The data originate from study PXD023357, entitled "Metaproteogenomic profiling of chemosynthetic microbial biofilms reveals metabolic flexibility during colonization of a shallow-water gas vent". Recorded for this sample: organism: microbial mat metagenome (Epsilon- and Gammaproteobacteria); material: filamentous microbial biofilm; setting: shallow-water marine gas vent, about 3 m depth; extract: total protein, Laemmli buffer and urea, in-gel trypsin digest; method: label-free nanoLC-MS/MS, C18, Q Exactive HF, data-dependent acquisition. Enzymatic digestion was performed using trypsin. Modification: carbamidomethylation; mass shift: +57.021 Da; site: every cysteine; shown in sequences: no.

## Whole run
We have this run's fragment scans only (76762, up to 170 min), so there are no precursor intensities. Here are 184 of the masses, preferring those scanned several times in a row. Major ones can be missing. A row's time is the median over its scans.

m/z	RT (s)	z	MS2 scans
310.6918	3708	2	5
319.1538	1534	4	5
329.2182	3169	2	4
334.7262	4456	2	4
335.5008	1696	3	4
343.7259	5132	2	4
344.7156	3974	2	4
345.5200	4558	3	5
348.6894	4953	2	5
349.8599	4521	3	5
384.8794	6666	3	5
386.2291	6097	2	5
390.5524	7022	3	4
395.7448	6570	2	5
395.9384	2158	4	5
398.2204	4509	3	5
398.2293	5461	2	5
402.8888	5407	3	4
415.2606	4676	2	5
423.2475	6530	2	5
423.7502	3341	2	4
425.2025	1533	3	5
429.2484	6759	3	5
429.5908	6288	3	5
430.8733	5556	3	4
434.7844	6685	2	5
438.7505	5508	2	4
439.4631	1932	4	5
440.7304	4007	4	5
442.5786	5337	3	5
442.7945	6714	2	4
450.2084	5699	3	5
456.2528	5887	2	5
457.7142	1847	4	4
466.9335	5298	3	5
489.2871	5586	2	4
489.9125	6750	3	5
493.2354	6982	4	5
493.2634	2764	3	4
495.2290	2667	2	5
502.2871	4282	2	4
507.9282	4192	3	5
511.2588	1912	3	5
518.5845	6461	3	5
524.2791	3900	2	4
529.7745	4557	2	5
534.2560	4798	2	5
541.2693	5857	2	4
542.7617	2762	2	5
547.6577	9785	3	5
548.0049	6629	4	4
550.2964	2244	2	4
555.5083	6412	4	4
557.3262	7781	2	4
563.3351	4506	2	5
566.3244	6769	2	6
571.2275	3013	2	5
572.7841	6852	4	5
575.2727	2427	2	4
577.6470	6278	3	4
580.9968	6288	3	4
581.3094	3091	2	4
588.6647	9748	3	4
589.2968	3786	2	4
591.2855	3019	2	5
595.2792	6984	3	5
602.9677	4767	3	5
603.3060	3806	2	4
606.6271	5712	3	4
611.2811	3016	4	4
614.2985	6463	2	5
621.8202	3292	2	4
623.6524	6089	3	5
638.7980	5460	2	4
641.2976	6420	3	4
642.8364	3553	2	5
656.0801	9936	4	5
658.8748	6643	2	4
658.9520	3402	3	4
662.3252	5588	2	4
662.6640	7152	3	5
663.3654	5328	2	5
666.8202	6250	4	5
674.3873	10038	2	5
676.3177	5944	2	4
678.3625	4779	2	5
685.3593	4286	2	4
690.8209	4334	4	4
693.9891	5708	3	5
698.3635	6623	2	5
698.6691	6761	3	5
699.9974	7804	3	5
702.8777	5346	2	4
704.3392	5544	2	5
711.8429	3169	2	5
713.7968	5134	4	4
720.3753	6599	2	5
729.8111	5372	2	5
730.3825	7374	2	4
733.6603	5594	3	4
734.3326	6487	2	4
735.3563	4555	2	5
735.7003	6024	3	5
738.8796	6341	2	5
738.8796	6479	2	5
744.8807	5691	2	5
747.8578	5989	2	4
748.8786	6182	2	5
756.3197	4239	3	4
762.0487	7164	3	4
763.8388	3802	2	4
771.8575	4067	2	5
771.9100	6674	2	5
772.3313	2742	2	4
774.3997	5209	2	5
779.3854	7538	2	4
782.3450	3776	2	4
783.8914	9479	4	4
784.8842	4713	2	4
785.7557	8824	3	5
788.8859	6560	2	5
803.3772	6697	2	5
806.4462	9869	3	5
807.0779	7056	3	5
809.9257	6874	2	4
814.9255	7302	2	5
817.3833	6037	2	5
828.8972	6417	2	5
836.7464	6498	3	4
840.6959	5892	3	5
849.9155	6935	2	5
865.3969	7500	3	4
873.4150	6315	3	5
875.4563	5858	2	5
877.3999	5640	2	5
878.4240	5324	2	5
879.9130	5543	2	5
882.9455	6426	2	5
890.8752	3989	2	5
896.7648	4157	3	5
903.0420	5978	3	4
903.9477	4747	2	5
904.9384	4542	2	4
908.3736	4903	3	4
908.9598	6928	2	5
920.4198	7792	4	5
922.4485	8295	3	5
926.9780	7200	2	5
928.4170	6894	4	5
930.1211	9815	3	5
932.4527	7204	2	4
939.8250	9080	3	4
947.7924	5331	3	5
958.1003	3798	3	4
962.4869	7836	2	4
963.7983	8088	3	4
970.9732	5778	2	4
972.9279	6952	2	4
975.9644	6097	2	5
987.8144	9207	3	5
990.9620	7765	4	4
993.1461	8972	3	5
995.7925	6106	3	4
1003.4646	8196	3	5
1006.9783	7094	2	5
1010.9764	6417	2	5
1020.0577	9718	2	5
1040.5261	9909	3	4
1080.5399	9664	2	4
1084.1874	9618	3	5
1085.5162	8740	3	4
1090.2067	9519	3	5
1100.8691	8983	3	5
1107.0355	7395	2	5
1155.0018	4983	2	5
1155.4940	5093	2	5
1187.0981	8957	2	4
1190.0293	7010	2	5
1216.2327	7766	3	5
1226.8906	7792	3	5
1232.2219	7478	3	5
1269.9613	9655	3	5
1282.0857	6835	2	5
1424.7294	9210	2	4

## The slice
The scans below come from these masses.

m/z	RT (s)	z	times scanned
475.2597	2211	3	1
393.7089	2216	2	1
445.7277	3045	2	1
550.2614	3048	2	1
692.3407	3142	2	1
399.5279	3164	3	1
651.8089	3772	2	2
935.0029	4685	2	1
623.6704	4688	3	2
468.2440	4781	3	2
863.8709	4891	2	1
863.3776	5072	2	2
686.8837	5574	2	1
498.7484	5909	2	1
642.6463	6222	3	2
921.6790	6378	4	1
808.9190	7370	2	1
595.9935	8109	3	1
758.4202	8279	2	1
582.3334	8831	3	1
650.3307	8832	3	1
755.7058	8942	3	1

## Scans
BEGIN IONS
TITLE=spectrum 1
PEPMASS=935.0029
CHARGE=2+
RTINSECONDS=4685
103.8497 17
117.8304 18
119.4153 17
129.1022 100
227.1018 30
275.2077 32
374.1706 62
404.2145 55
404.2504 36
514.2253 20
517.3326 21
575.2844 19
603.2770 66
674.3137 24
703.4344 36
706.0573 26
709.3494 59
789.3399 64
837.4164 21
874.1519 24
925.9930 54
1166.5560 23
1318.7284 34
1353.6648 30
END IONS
First choice: KYTASGGTATLDSVIEKK (prob. 90%)
Peak assignments: 129.1022 y1-H2O, 275.2077 y2, 404.2504 y3, 517.3326 y4, 575.2844 b12-NH3++, 703.4344 y6, 837.4164 b9, 925.9930 precursor-H2O++, 1166.5560 b12, 1318.7284 y13

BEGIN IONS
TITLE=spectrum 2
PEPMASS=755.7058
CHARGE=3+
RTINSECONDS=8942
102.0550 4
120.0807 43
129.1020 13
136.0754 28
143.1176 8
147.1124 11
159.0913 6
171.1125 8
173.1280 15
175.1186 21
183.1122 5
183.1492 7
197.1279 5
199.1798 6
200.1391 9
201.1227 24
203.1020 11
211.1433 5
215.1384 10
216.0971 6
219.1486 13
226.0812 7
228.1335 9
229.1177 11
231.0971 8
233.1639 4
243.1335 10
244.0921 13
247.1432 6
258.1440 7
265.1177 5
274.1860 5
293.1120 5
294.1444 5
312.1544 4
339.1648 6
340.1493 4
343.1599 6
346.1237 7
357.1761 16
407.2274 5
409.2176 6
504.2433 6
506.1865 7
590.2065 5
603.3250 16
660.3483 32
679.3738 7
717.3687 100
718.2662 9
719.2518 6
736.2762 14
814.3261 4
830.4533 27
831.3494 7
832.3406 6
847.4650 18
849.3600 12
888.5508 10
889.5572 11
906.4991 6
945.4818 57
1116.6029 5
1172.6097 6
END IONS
First choice: TEDFDEIIENIDIGGPTMVR selected as M+1 (prob. 90%)
Peak assignments: 102.0550 immonium E, 120.0807 immonium F, 143.1176 internal IG-CO, 171.1125 internal IG, 175.1186 y1, 200.1391 internal NI-CO, 201.1227 internal ID-CO, 203.1020 a2, 215.1384 internal EI-CO, 216.0971 internal EN-CO, 226.0812 internal EN-H2O, 228.1335 internal NI, 229.1177 internal ID, 231.0971 b2, 243.1335 internal EI, 244.0921 internal EN, 274.1860 y2, 339.1648 internal IEN-H2O, 343.1599 internal NID, 346.1237 b3, 357.1761 internal IEN, 590.2065 b5-H2O, 603.3250 y5, 660.3483 y6, 717.3687 y7, 719.2518 b6-H2O, 830.4533 y8, 832.3406 b7-H2O, 945.4818 y9, 1172.6097 y11

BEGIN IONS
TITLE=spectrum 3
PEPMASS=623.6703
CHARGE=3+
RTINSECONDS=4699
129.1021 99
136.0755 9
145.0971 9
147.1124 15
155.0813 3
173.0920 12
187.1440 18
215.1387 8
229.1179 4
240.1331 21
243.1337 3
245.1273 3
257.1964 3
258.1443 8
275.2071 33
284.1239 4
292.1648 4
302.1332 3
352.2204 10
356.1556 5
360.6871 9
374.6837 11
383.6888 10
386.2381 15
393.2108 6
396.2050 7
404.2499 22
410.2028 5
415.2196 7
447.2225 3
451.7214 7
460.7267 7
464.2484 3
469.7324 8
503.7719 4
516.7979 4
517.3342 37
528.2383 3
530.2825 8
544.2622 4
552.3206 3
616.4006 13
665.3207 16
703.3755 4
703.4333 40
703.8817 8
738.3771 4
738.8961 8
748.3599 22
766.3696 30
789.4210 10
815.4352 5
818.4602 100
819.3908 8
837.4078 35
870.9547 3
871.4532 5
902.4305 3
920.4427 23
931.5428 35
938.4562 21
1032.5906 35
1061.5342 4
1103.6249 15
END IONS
Same neutral mass as scan 1, at another charge and at about the same time. Recurring here: that scan's b9, y2, y3, y4 and y6.
First choice: KYTASGGTATLDSVIEKK (prob. 99%)
Peak assignments: 129.1021 y1-H2O, 136.0755 immonium Y, 145.0971 internal TA-CO, 147.1124 y1, 155.0813 internal TA-H2O, 173.0920 internal TA, 187.1440 internal TL-CO, 215.1387 internal TL, 229.1179 internal LD, 240.1331 internal EK-H2O, 243.1337 internal IE, 257.1964 y2-H2O, 258.1443 internal EK, 275.2071 y2, 284.1239 internal DSV-H2O, 292.1648 b2, 302.1332 internal DSV, 352.2204 y6++, 374.6837 b8-H2O++, 383.6888 b8++, 386.2381 y3-H2O, 393.2108 b3, 404.2499 y3, 410.2028 b9-H2O++, 415.2196 internal LDSV, 447.2225 b4-NH3, 460.7267 b10-H2O++, 464.2484 b4, 469.7324 b10++, 516.7979 y9++, 517.3342 y4, 552.3206 y10++, 616.4006 y5, 665.3207 b7, 703.3755 y14++, 703.4333 y6, 738.3771 a8, 738.8961 y15++, 748.3599 b8-H2O, 766.3696 b8, 789.4210 y16++, 818.4602 y7, 819.3908 b9-H2O, 837.4078 b9, 870.9547 y17++, 871.4532 y17++ 13C, 920.4427 b10-H2O, 931.5428 y8, 938.4562 b10, 1032.5906 y9, 1103.6249 y10

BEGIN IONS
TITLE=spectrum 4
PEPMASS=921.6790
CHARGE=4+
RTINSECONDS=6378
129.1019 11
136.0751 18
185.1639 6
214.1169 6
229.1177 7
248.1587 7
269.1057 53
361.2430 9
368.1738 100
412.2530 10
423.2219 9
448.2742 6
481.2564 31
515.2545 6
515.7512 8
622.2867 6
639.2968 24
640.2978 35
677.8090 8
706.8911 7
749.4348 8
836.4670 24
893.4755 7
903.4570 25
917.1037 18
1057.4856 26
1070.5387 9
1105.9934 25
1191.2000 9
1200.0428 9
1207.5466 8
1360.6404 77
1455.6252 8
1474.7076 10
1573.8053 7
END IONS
First choice: IDGSEQRDGVLDSVTDQDSKDSTYSM(+15.99)SSTLSLTK selected as M+2 (prob. 90%)
Peak assignments: 129.1019 y1-H2O, 136.0751 immonium Y, 229.1177 b2, 248.1587 y2, 361.2430 y3, 448.2742 y4, 677.8090 b13-H2O++, 749.4348 y7, 836.4670 y8, 1057.4856 b10, 1070.5387 y10, 1105.9934 y20++

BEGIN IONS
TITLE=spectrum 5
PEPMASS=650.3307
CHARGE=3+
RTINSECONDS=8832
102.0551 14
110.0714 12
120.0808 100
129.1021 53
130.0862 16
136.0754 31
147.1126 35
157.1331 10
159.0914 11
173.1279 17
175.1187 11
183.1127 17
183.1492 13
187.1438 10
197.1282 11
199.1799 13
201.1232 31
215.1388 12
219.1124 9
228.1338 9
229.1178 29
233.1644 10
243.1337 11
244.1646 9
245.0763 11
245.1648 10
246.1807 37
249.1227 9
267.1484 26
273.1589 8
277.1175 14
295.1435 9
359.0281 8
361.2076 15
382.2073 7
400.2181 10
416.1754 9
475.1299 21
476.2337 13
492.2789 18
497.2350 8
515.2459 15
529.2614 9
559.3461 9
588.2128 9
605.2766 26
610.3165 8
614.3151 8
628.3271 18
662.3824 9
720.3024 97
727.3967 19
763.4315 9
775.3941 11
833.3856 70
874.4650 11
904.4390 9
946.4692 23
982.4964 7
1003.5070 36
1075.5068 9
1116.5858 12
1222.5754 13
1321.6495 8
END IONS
First choice: IDGDKVVFELLDEDDVK (prob. 99%)
Peak assignments: 102.0551 immonium E, 120.0808 immonium F, 129.1021 y1-H2O, 130.0862 y1-NH3, 147.1126 y1, 201.1232 a2, 215.1388 internal EL-CO, 229.1178 b2, 243.1337 internal EL, 245.0763 internal DE, 246.1807 y2, 249.1227 internal FE-CO, 277.1175 internal FE, 361.2076 y3, 400.2181 internal GDKV, 416.1754 internal DGDK, 475.1299 internal DEDD, 476.2337 y4, 529.2614 b5, 605.2766 y5, 610.3165 b6-H2O, 628.3271 b6, 720.3024 y6, 727.3967 b7, 833.3856 y7, 874.4650 b8, 946.4692 y8, 1003.5070 b9, 1075.5068 y9, 1116.5858 b10, 1222.5754 y10, 1321.6495 y11

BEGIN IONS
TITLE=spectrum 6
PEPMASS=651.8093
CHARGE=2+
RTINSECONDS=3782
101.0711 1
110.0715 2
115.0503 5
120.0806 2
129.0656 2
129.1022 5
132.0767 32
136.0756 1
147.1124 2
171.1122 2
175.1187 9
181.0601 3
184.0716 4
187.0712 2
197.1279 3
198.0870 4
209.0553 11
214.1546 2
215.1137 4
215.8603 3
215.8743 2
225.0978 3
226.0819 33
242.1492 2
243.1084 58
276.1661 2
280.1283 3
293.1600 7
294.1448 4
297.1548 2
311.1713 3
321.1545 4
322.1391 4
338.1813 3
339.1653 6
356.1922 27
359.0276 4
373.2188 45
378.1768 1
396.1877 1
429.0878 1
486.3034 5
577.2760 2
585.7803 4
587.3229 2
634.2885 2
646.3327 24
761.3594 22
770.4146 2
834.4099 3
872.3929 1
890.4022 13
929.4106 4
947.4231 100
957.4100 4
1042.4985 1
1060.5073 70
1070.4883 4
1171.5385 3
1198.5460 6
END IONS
First choice: NQLGEDCIPTR (prob. 99%)
Peak assignments: 101.0711 immonium Q, 171.1122 internal LG, 175.1187 y1, 187.0712 internal GE, 214.1546 internal QL-CO, 215.1137 a2, 225.0978 b2-H2O, 226.0819 b2-NH3, 242.1492 internal QL, 243.1084 b2, 276.1661 y2, 338.1813 b3-H2O, 339.1653 b3-NH3, 356.1922 b3, 373.2188 y3, 396.1877 b4-NH3, 486.3034 y4, 585.7803 y10-H2O++, 646.3327 y5, 761.3594 y6, 872.3929 y7-H2O, 890.4022 y7, 929.4106 y8-H2O, 947.4231 y8, 1042.4985 y9-H2O, 1060.5073 y9, 1171.5385 y10-NH3

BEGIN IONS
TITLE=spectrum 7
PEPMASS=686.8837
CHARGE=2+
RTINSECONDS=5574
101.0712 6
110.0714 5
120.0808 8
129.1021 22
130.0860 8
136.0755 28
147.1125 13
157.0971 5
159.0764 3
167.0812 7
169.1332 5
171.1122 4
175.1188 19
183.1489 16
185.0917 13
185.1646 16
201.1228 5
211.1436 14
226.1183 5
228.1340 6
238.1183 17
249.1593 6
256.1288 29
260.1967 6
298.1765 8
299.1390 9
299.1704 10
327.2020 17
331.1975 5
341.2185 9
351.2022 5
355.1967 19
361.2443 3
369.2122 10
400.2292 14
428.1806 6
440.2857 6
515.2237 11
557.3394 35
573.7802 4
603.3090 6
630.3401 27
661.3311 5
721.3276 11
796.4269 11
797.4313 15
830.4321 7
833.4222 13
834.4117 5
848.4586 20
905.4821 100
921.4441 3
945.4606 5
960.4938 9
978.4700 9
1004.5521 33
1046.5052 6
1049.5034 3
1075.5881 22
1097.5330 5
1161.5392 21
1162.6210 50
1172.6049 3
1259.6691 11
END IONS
First choice: IPSAVGYQPTLAR (prob. 99%)
Peak assignments: 101.0712 immonium Q, 129.1021 internal VG-CO, 136.0755 immonium Y, 157.0971 internal VG, 159.0764 internal SA, 167.0812 internal PS-H2O, 171.1122 internal AV, 175.1188 y1, 183.1489 a2, 185.0917 internal PS, 211.1436 b2, 226.1183 internal QP, 228.1340 internal AVG, 238.1183 internal PSA-H2O, 256.1288 internal PSA, 298.1765 b3, 341.2185 a4, 351.2022 b4-H2O, 355.1967 internal PSAV, 369.2122 b4, 557.3394 y5, 630.3401 y12++, 848.4586 y7, 905.4821 y8, 1004.5521 y9, 1075.5881 y10, 1162.6210 y11, 1259.6691 y12

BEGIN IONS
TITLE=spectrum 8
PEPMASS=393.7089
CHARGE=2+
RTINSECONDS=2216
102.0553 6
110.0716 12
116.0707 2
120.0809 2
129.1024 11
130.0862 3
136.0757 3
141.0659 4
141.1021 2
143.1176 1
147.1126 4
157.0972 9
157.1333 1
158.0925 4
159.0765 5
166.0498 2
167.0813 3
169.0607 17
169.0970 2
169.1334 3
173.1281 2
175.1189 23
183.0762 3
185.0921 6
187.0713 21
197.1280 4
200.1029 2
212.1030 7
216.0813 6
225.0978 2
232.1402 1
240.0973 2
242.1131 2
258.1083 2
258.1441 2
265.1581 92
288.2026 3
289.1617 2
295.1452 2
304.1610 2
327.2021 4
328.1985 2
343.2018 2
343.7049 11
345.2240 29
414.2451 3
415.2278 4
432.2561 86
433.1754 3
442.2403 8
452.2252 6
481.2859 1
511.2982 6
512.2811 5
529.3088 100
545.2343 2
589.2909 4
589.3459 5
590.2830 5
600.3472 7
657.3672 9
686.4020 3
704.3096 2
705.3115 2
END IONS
First choice: EGAPSGIR (prob. 99%)
Peak assignments: 102.0553 a1, 141.1021 internal AP-CO, 157.0972 internal PS-CO, 158.0925 y1-NH3, 159.0765 a2, 167.0813 internal PS-H2O, 169.0607 b2-H2O, 169.0970 internal AP, 175.1189 y1, 185.0921 internal PS, 187.0713 b2, 240.0973 b3-H2O, 242.1131 internal PSG, 258.1083 b3, 258.1441 internal SGI, 265.1581 y5++, 288.2026 y2, 328.1985 y3-NH3, 345.2240 y3, 414.2451 y4-H2O, 415.2278 y4-NH3, 432.2561 y4, 511.2982 y5-H2O, 512.2811 y5-NH3, 529.3088 y5, 600.3472 y6, 657.3672 y7

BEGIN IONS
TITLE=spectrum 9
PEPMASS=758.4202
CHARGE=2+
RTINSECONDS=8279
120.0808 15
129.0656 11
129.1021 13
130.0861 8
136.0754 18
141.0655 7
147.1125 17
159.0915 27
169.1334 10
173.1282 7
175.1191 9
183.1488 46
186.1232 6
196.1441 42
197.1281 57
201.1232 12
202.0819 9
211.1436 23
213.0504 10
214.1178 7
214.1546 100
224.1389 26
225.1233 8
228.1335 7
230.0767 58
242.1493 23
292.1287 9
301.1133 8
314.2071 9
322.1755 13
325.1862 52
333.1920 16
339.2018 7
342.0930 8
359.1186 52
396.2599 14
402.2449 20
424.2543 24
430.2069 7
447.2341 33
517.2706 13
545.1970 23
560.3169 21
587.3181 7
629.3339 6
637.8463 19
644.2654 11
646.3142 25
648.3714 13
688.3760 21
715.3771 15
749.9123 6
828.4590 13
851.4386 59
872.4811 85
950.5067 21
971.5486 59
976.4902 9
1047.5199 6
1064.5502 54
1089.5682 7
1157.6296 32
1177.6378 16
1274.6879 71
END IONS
First choice: QLPLNVYQINWK (prob. 50%); QLPINVYQINWK (prob. 50%)
Peak assignments, assuming the first: 129.1021 y1-H2O, 130.0861 y1-NH3, 136.0754 immonium Y, 147.1125 y1, 159.0915 immonium W, 183.1488 internal LP-CO, 186.1232 internal NV-CO, 211.1436 internal LP, 214.1178 internal NV, 214.1546 a2, 224.1389 b2-H2O, 225.1233 b2-NH3, 228.1335 internal LN, 242.1493 b2, 292.1287 internal YQ, 322.1755 b3-NH3, 325.1862 internal PLN, 333.1920 y2, 339.2018 b3, 424.2543 internal PLNV, 430.2069 y3-NH3, 447.2341 y3, 560.3169 y4, 587.3181 internal PLNVY, 629.3339 y10-NH3++, 637.8463 y10++, 648.3714 b6-NH3, 688.3760 y5, 715.3771 internal PLNVYQ, 828.4590 b7, 851.4386 y6, 950.5067 y7, 1047.5199 y8-NH3, 1064.5502 y8, 1177.6378 y9, 1274.6879 y10

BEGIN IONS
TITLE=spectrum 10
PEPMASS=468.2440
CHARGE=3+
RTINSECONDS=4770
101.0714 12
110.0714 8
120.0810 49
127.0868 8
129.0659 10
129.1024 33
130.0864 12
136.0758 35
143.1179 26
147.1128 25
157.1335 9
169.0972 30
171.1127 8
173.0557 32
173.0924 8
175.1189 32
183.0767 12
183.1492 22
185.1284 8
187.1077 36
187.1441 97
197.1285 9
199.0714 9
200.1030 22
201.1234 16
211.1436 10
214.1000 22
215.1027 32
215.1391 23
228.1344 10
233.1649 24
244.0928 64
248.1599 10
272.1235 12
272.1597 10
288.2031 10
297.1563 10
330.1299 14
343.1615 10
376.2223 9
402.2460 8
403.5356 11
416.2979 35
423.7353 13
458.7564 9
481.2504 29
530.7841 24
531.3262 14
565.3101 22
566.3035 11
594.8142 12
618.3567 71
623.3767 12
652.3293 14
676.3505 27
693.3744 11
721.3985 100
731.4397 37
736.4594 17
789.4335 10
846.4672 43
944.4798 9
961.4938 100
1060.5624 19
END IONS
First choice: VDGAVDDISDKLR (prob. 99%)
Peak assignments: 175.1189 y1, 187.1077 a2, 215.1027 b2, 228.1344 internal GAV, 244.0928 internal DGA, 272.1235 b3, 288.2031 y2, 330.1299 internal VDD, 343.1615 b4, 416.2979 y3, 423.7353 y7++, 481.2504 y8++, 530.7841 y9++, 531.3262 y4, 566.3035 y10++, 594.8142 y11++, 618.3567 y5, 652.3293 y12++, 731.4397 y6, 846.4672 y7, 961.4938 y8, 1060.5624 y9

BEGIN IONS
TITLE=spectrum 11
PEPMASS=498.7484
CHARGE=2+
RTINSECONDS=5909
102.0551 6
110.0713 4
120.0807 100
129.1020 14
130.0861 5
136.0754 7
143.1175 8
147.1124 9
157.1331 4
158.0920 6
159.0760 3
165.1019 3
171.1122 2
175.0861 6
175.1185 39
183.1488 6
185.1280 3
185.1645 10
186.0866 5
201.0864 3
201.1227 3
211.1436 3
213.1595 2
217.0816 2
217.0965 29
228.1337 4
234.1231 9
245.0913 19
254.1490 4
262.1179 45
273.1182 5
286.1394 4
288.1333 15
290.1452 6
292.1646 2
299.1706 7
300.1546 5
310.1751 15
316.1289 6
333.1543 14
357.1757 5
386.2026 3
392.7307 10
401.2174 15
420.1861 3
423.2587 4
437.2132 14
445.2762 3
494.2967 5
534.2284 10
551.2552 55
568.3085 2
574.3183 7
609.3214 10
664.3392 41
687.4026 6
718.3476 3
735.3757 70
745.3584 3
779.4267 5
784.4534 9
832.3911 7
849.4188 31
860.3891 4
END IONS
First choice: FNALNFDR (prob. 99%)
Peak assignments: 120.0807 immonium F, 157.1331 internal AL-CO, 158.0920 y1-NH3, 175.1185 y1, 185.1280 internal AL, 186.0866 internal NA, 228.1337 internal LN, 234.1231 a2, 245.0913 b2-NH3, 262.1179 b2, 273.1182 y2-NH3, 290.1452 y2, 299.1706 internal NAL, 316.1289 b3-NH3, 333.1543 b3, 420.1861 y3-NH3, 437.2132 y3, 534.2284 y4-NH3, 551.2552 y4, 664.3392 y5, 718.3476 y6-NH3, 735.3757 y6, 832.3911 y7-NH3, 849.4188 y7

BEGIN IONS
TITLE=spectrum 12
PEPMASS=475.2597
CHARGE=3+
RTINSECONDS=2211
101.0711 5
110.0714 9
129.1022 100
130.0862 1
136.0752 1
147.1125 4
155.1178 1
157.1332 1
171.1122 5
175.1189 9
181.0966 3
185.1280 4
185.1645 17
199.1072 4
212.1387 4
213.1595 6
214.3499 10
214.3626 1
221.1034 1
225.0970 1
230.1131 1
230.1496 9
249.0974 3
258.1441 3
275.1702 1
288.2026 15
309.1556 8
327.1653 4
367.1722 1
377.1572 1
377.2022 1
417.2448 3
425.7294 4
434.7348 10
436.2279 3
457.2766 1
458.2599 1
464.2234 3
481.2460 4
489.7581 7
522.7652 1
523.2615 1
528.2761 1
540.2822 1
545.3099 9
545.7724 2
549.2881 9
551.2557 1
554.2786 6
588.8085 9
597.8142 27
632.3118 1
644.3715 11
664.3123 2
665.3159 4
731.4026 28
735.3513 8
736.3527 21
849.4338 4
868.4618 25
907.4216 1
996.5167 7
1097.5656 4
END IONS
First choice: TKPTQHSVQELR (prob. 98%)
Peak assignments: 101.0711 immonium Q, 110.0714 immonium H, 171.1122 internal PT-CO, 175.1189 y1, 181.0966 internal PT-H2O, 199.1072 internal PT, 212.1387 b2-H2O, 225.0970 internal HS, 230.1131 internal TQ, 230.1496 b2, 288.2026 y2, 309.1556 internal PTQ-H2O, 327.1653 internal PTQ, 367.1722 internal TQH, 417.2448 y3, 425.7294 y7-H2O++, 434.7348 y7++, 464.2234 internal PTQH, 489.7581 y8-H2O++, 528.2761 y4-NH3, 540.2822 y9-H2O++, 549.2881 y9++, 551.2557 internal PTQHS, 588.8085 y10-H2O++, 597.8142 y10++, 644.3715 y5, 731.4026 y6, 868.4618 y7, 996.5167 y8, 1097.5656 y9

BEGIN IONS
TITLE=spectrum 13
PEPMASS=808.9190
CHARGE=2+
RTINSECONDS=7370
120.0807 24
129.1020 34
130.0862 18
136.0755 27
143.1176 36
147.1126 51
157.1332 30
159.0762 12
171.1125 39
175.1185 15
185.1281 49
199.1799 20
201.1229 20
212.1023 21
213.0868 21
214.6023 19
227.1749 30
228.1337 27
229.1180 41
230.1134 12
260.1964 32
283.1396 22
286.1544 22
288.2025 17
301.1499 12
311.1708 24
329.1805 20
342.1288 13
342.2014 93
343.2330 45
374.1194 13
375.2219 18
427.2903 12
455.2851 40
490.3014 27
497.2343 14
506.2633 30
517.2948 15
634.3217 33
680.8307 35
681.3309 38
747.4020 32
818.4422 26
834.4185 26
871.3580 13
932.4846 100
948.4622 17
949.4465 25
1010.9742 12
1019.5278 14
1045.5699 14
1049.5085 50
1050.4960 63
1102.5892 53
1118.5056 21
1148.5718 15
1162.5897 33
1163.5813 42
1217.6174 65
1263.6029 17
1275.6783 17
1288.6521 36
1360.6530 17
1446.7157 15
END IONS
First choice: VAGTADGINALQMDIK (prob. 99%)
Peak assignments: 129.1020 y1-H2O, 130.0862 y1-NH3, 143.1176 a2, 147.1126 y1, 171.1125 b2, 212.1023 internal AGT-H2O, 228.1337 b3, 230.1134 internal AGT, 260.1964 y2, 301.1499 internal AGTA, 311.1708 b4-H2O, 329.1805 b4, 375.2219 y3, 497.2343 b6-H2O, 506.2633 y4, 634.3217 y5, 747.4020 y6, 818.4422 y7, 932.4846 y8, 1045.5699 y9, 1102.5892 y10, 1217.6174 y11, 1288.6521 y12, 1446.7157 y14

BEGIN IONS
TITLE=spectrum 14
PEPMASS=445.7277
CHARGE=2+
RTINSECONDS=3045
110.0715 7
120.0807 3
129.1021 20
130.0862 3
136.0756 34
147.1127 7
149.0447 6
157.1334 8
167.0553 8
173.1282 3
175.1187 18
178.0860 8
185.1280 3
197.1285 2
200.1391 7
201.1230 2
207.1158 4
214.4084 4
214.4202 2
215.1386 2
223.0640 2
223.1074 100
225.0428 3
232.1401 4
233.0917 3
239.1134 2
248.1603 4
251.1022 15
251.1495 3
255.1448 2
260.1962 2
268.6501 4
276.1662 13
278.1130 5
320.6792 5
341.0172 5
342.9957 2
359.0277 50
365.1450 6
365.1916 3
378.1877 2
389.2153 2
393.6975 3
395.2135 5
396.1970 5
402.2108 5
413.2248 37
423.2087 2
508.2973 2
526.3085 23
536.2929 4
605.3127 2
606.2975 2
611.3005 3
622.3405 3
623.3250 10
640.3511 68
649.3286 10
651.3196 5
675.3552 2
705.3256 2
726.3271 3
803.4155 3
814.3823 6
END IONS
First choice: SYNIHTR (prob. 99%)
Peak assignments: 110.0715 immonium H, 136.0756 immonium Y, 175.1187 y1, 223.1074 a2, 233.0917 b2-H2O, 239.1134 internal HT, 251.1022 b2, 251.1495 internal IH, 255.1448 y4-NH3++, 276.1662 y2, 278.1130 internal YN, 320.6792 y5++, 365.1450 b3, 365.1916 internal NIH, 393.6975 y6-NH3++, 395.2135 y3-H2O, 396.1970 y3-NH3, 402.2108 y6++, 413.2248 y3, 508.2973 y4-H2O, 526.3085 y4, 622.3405 y5-H2O, 623.3250 y5-NH3, 640.3511 y5, 803.4155 y6

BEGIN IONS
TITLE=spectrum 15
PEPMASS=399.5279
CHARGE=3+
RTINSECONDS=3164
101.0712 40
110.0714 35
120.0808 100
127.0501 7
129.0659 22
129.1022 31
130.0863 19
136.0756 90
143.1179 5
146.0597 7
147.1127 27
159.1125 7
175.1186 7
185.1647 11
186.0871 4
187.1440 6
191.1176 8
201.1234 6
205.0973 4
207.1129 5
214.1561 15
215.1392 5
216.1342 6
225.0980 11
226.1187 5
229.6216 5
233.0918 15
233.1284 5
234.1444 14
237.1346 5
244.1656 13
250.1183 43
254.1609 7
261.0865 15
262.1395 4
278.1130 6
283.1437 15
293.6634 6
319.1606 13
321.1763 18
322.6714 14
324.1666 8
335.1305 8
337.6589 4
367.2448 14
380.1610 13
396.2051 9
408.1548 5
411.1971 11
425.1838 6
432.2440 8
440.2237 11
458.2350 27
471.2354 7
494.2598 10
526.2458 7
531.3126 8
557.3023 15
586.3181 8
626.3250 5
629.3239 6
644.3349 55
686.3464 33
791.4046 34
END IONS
First choice: GANYFSVHSSK (prob. 99%)
Peak assignments: 101.0712 a2, 110.0714 immonium H, 120.0808 immonium F, 129.0659 b2, 129.1022 y1-H2O, 130.0863 y1-NH3, 136.0756 immonium Y, 147.1127 y1, 186.0871 internal AN, 216.1342 y2-H2O, 225.0980 b3-H2O, 229.6216 y4++, 234.1444 y2, 237.1346 internal VH, 250.1183 internal NY-CO, 278.1130 internal NY, 321.1763 y3, 322.6714 y6++, 324.1666 internal SVH, 396.2051 y7++, 411.1971 internal SVHS, 425.1838 internal NYF, 440.2237 y4-H2O, 458.2350 y4, 471.2354 internal FSVH, 526.2458 y9-NH3++, 557.3023 y5, 626.3250 y6-H2O, 644.3349 y6, 791.4046 y7

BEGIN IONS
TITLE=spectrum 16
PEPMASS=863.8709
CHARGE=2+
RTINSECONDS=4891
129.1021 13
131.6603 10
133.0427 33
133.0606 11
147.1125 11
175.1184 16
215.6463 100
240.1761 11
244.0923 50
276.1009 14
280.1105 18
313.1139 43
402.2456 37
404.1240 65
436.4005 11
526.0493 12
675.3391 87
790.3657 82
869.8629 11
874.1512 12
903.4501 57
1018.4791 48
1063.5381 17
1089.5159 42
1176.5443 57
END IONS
First choice: DQCFSADLN(+0.98)SADVQR (prob. 99%)
Peak assignments: 133.0427 immonium C(cam), 175.1184 y1, 244.0923 b2, 402.2456 y3, 404.1240 b3, 675.3391 y6, 790.3657 y7, 903.4501 y8, 1018.4791 y9, 1089.5159 y10, 1176.5443 y11

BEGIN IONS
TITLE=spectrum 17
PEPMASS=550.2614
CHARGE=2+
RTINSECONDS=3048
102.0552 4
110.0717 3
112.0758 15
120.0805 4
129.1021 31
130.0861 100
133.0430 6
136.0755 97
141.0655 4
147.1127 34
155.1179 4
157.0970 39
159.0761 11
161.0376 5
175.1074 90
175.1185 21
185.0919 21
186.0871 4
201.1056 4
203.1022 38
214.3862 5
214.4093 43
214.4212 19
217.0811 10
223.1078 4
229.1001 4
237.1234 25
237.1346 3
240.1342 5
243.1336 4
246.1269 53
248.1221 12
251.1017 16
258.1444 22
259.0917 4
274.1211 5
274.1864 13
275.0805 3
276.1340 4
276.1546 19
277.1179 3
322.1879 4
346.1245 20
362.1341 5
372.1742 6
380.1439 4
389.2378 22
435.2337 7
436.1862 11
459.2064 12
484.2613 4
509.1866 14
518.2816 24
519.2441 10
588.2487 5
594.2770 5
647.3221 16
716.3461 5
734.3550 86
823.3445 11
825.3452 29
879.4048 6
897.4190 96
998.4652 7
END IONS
First choice: TTYSEELEK (prob. 99%)
Peak assignments: 102.0552 immonium E, 129.1021 y1-H2O, 130.0861 y1-NH3, 136.0755 immonium Y, 147.1127 y1, 175.1074 a2, 185.0919 b2-H2O, 203.1022 b2, 217.0811 internal SE, 223.1078 internal YS-CO, 243.1336 internal EL, 251.1017 internal YS, 258.1444 y2-H2O, 259.0917 internal EE, 276.1546 y2, 346.1245 internal SEE, 362.1341 internal YSE-H2O, 372.1742 internal EEL, 380.1439 internal YSE, 389.2378 y3, 459.2064 internal SEEL, 509.1866 internal YSEE, 518.2816 y4, 647.3221 y5, 716.3461 y6-H2O, 734.3550 y6, 879.4048 y7-H2O, 897.4190 y7, 998.4652 y8

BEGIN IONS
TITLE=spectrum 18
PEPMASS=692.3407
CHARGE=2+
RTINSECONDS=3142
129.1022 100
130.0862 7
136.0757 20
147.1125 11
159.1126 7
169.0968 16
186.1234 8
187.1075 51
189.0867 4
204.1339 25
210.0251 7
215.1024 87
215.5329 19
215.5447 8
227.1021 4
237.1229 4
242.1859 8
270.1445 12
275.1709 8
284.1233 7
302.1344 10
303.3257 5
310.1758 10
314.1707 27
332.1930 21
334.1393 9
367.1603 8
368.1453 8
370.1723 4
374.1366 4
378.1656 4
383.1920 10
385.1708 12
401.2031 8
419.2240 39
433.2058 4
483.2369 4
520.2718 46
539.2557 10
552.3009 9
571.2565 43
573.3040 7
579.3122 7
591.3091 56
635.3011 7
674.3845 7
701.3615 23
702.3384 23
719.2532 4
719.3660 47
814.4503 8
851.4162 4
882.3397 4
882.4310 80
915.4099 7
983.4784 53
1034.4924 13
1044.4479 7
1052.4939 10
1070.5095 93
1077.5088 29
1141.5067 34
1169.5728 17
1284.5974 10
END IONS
First choice: VDVSTYQATSGAGK (prob. 99%)
Peak assignments: 129.1022 y1-H2O, 130.0862 y1-NH3, 136.0757 immonium Y, 147.1125 y1, 186.1234 y2-H2O, 187.1075 a2, 189.0867 internal ST, 204.1339 y2, 215.1024 b2, 275.1709 y3, 284.1233 internal DVS-H2O, 302.1344 internal DVS, 314.1707 b3, 332.1930 y4, 383.1920 b4-H2O, 401.2031 b4, 419.2240 y5, 433.2058 y9-NH3++, 483.2369 y10-H2O++, 520.2718 y6, 573.3040 y7-H2O, 591.3091 y7, 701.3615 y8-H2O, 702.3384 y8-NH3, 719.3660 y8, 882.4310 y9, 983.4784 y10, 1052.4939 b10, 1070.5095 y11, 1169.5728 y12, 1284.5974 y13

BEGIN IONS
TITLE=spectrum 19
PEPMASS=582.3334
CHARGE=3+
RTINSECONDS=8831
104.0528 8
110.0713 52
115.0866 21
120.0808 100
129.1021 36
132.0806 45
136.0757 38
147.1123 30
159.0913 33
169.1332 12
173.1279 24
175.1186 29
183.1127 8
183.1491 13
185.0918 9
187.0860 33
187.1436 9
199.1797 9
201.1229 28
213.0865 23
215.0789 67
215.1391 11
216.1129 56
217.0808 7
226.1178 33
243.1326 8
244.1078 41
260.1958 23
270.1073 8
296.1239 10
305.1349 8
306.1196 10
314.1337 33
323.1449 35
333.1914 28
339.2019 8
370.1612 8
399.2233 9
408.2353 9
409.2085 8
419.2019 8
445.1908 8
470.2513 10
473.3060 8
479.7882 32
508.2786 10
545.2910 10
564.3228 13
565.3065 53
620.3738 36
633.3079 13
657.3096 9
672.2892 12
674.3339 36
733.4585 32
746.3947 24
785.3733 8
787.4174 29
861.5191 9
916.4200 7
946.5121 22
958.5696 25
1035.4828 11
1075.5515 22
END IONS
First choice: KTSLDELPQLFNVLK (prob. 99%)
Peak assignments: 120.0808 immonium F, 129.1021 y1-H2O, 147.1123 y1, 260.1958 y2, 339.2019 internal LPQ, 445.1908 internal SLDE, 473.3060 y4, 479.7882 y8++, 545.2910 b5, 620.3738 y5, 657.3096 b6-NH3, 674.3339 b6, 733.4585 y6, 787.4174 b7, 861.5191 y7, 958.5696 y8

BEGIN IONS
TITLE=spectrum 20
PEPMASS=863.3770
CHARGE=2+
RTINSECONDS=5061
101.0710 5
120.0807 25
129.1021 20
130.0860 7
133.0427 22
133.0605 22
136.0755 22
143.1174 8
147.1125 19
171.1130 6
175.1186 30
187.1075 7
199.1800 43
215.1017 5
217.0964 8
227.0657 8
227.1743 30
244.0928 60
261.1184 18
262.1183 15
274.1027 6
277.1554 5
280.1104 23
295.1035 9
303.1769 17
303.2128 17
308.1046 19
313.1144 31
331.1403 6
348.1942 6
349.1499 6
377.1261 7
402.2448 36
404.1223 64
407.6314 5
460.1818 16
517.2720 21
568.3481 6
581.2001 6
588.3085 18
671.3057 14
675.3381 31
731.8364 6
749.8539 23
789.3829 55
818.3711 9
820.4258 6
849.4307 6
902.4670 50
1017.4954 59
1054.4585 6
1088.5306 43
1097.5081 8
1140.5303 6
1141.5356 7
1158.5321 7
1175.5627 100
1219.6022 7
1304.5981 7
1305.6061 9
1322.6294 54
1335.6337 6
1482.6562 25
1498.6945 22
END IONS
Relative to scan 16, the neutral mass is about 0.99 Da lighter. Recurring here: scan 16's b2, b3, y1, y3 and y6. Moved by the same mass: that scan's y7 to 789.3829, y8 to 902.4670, y9 to 1017.4954, y10 to 1088.5306, y11 to 1175.5627.
First choice: DQCFSADLNSADVQR (prob. 99%)
Peak assignments: 101.0710 immonium Q, 120.0807 immonium F, 133.0427 immonium C(cam), 175.1186 y1, 187.1075 internal DV-CO, 215.1017 internal DV, 227.0657 b2-NH3, 244.0928 b2, 274.1027 internal SAD, 280.1104 internal CF-CO, 303.1769 y2, 308.1046 internal CF, 402.2448 y3, 404.1223 b3, 517.2720 y4, 588.3085 y5, 675.3381 y6, 789.3829 y7, 902.4670 y8, 1017.4954 y9, 1088.5306 y10, 1158.5321 y11-NH3, 1175.5627 y11, 1305.6061 y12-NH3, 1322.6294 y12, 1482.6562 y13

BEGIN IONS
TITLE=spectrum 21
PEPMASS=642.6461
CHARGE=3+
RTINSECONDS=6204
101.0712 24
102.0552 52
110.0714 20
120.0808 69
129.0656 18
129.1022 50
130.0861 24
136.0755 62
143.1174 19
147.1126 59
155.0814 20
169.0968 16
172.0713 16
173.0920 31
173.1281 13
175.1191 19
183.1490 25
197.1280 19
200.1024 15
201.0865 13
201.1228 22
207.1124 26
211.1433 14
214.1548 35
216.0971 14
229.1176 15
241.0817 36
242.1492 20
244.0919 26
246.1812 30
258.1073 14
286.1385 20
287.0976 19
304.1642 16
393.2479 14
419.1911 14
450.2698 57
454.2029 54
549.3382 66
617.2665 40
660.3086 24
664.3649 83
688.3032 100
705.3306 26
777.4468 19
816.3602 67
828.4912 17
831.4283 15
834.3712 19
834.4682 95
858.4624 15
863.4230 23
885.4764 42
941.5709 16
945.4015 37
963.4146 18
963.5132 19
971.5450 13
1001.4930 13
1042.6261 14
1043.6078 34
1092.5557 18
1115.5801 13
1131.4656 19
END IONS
First choice: EANRYAEEEGLDVGFVK (prob. 99%)
Peak assignments: 102.0552 a1, 120.0808 immonium F, 129.1022 y1-H2O, 130.0861 y1-NH3, 136.0755 immonium Y, 147.1126 y1, 173.0920 a2, 197.1280 y3++, 201.0865 b2, 201.1228 internal LD-CO, 229.1176 internal LD, 246.1812 y2, 286.1385 internal GLD, 304.1642 internal VGF, 393.2479 y3, 419.1911 internal DVGF, 450.2698 y4, 454.2029 b4-NH3, 549.3382 y5, 617.2665 b5-NH3, 664.3649 y6, 688.3032 b6-NH3, 705.3306 b6, 777.4468 y7, 816.3602 b7-H2O, 834.3712 b7, 834.4682 y8, 863.4230 y15++, 945.4015 b8-H2O, 963.4146 b8, 963.5132 y9, 1092.5557 y10, 1131.4656 b10-H2O

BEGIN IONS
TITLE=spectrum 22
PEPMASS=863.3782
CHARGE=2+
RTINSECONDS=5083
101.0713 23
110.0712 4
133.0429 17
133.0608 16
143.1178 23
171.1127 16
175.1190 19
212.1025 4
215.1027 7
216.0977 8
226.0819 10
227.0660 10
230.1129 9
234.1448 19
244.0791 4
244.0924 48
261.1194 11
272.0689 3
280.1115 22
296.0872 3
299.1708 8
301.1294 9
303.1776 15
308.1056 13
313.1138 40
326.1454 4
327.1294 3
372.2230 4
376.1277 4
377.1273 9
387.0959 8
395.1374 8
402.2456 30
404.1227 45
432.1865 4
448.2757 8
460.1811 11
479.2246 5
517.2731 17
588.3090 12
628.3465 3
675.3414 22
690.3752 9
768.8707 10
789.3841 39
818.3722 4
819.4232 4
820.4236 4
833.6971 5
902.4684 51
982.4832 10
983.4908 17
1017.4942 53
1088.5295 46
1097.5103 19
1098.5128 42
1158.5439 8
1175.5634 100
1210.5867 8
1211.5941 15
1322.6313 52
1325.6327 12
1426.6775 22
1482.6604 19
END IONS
The same precursor as scan 20 and at about the same time. Shared peaks include scan 20's y6, y7, y8, y9, y10, y11, y12 and y13.
First choice: DQCFSADLNSADVQR (prob. 99%)
Peak assignments: 101.0713 immonium Q, 133.0429 immonium C(cam), 175.1190 y1, 215.1027 internal DV, 216.0977 a2, 226.0819 b2-H2O, 227.0660 b2-NH3, 244.0924 b2, 280.1115 internal CF-CO, 303.1776 y2, 308.1056 internal CF, 376.1277 a3, 377.1273 internal CFS-H2O, 387.0959 b3-NH3, 395.1374 internal CFS, 402.2456 y3, 404.1227 b3, 517.2731 y4, 588.3090 y5, 675.3414 y6, 789.3841 y7, 902.4684 y8, 1017.4942 y9, 1088.5295 y10, 1158.5439 y11-NH3, 1175.5634 y11, 1322.6313 y12, 1482.6604 y13

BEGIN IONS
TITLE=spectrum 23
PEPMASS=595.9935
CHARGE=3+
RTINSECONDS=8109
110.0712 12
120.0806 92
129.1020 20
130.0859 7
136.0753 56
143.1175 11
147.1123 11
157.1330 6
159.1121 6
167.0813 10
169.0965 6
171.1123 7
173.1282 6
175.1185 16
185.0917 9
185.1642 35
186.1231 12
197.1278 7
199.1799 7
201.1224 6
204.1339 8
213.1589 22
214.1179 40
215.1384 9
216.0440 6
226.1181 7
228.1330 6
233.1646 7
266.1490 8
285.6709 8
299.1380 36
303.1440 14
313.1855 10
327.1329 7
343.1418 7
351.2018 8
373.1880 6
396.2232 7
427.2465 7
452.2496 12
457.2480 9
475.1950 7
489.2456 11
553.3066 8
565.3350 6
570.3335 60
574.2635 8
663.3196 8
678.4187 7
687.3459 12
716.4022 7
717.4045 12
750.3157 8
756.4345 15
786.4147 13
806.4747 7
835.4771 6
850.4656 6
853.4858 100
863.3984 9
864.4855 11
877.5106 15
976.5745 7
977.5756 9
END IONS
First choice: VICSINVFPSVPQAVR (prob. 99%)
Peak assignments: 120.0806 immonium F, 143.1175 internal AV-CO, 167.0813 internal PS-H2O, 171.1123 internal AV, 173.1282 internal SI-CO, 175.1185 y1, 185.0917 internal PS, 185.1642 a2, 186.1231 internal NV-CO, 197.1278 internal VP, 201.1224 internal SI, 213.1589 b2, 214.1179 internal NV, 226.1181 internal PQ, 228.1330 internal IN, 285.6709 y5++, 373.1880 b3, 396.2232 internal VPQA, 427.2465 y8++, 475.1950 internal CSIN, 553.3066 y5-NH3, 570.3335 y5, 687.3459 b6, 756.4345 y7, 786.4147 b7, 835.4771 y8-H2O, 853.4858 y8

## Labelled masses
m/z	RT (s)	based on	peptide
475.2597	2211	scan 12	TKPTQHSVQELR
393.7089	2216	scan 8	EGAPSGIR
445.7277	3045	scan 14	SYNIHTR
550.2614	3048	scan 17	TTYSEELEK
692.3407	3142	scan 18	VDVSTYQATSGAGK
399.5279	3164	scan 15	GANYFSVHSSK
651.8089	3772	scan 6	NQLGEDCIPTR
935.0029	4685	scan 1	KYTASGGTATLDSVIEKK
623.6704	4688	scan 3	KYTASGGTATLDSVIEKK
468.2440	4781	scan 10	VDGAVDDISDKLR
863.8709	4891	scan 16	DQCFSADLN(+0.98)SADVQR
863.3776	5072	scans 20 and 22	DQCFSADLNSADVQR
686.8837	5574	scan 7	IPSAVGYQPTLAR
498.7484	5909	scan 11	FNALNFDR
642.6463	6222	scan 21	EANRYAEEEGLDVGFVK
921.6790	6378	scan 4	IDGSEQRDGVLDSVTDQDSKDSTYSM(+15.99)SSTLSLTK selected as M+2
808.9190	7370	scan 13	VAGTADGINALQMDIK
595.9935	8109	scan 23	VICSINVFPSVPQAVR
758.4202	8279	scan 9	QLPLNVYQINWK (I or L uncertain)
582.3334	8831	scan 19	KTSLDELPQLFNVLK
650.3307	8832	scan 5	IDGDKVVFELLDEDDVK
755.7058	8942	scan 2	TEDFDEIIENIDIGGPTMVR selected as M+1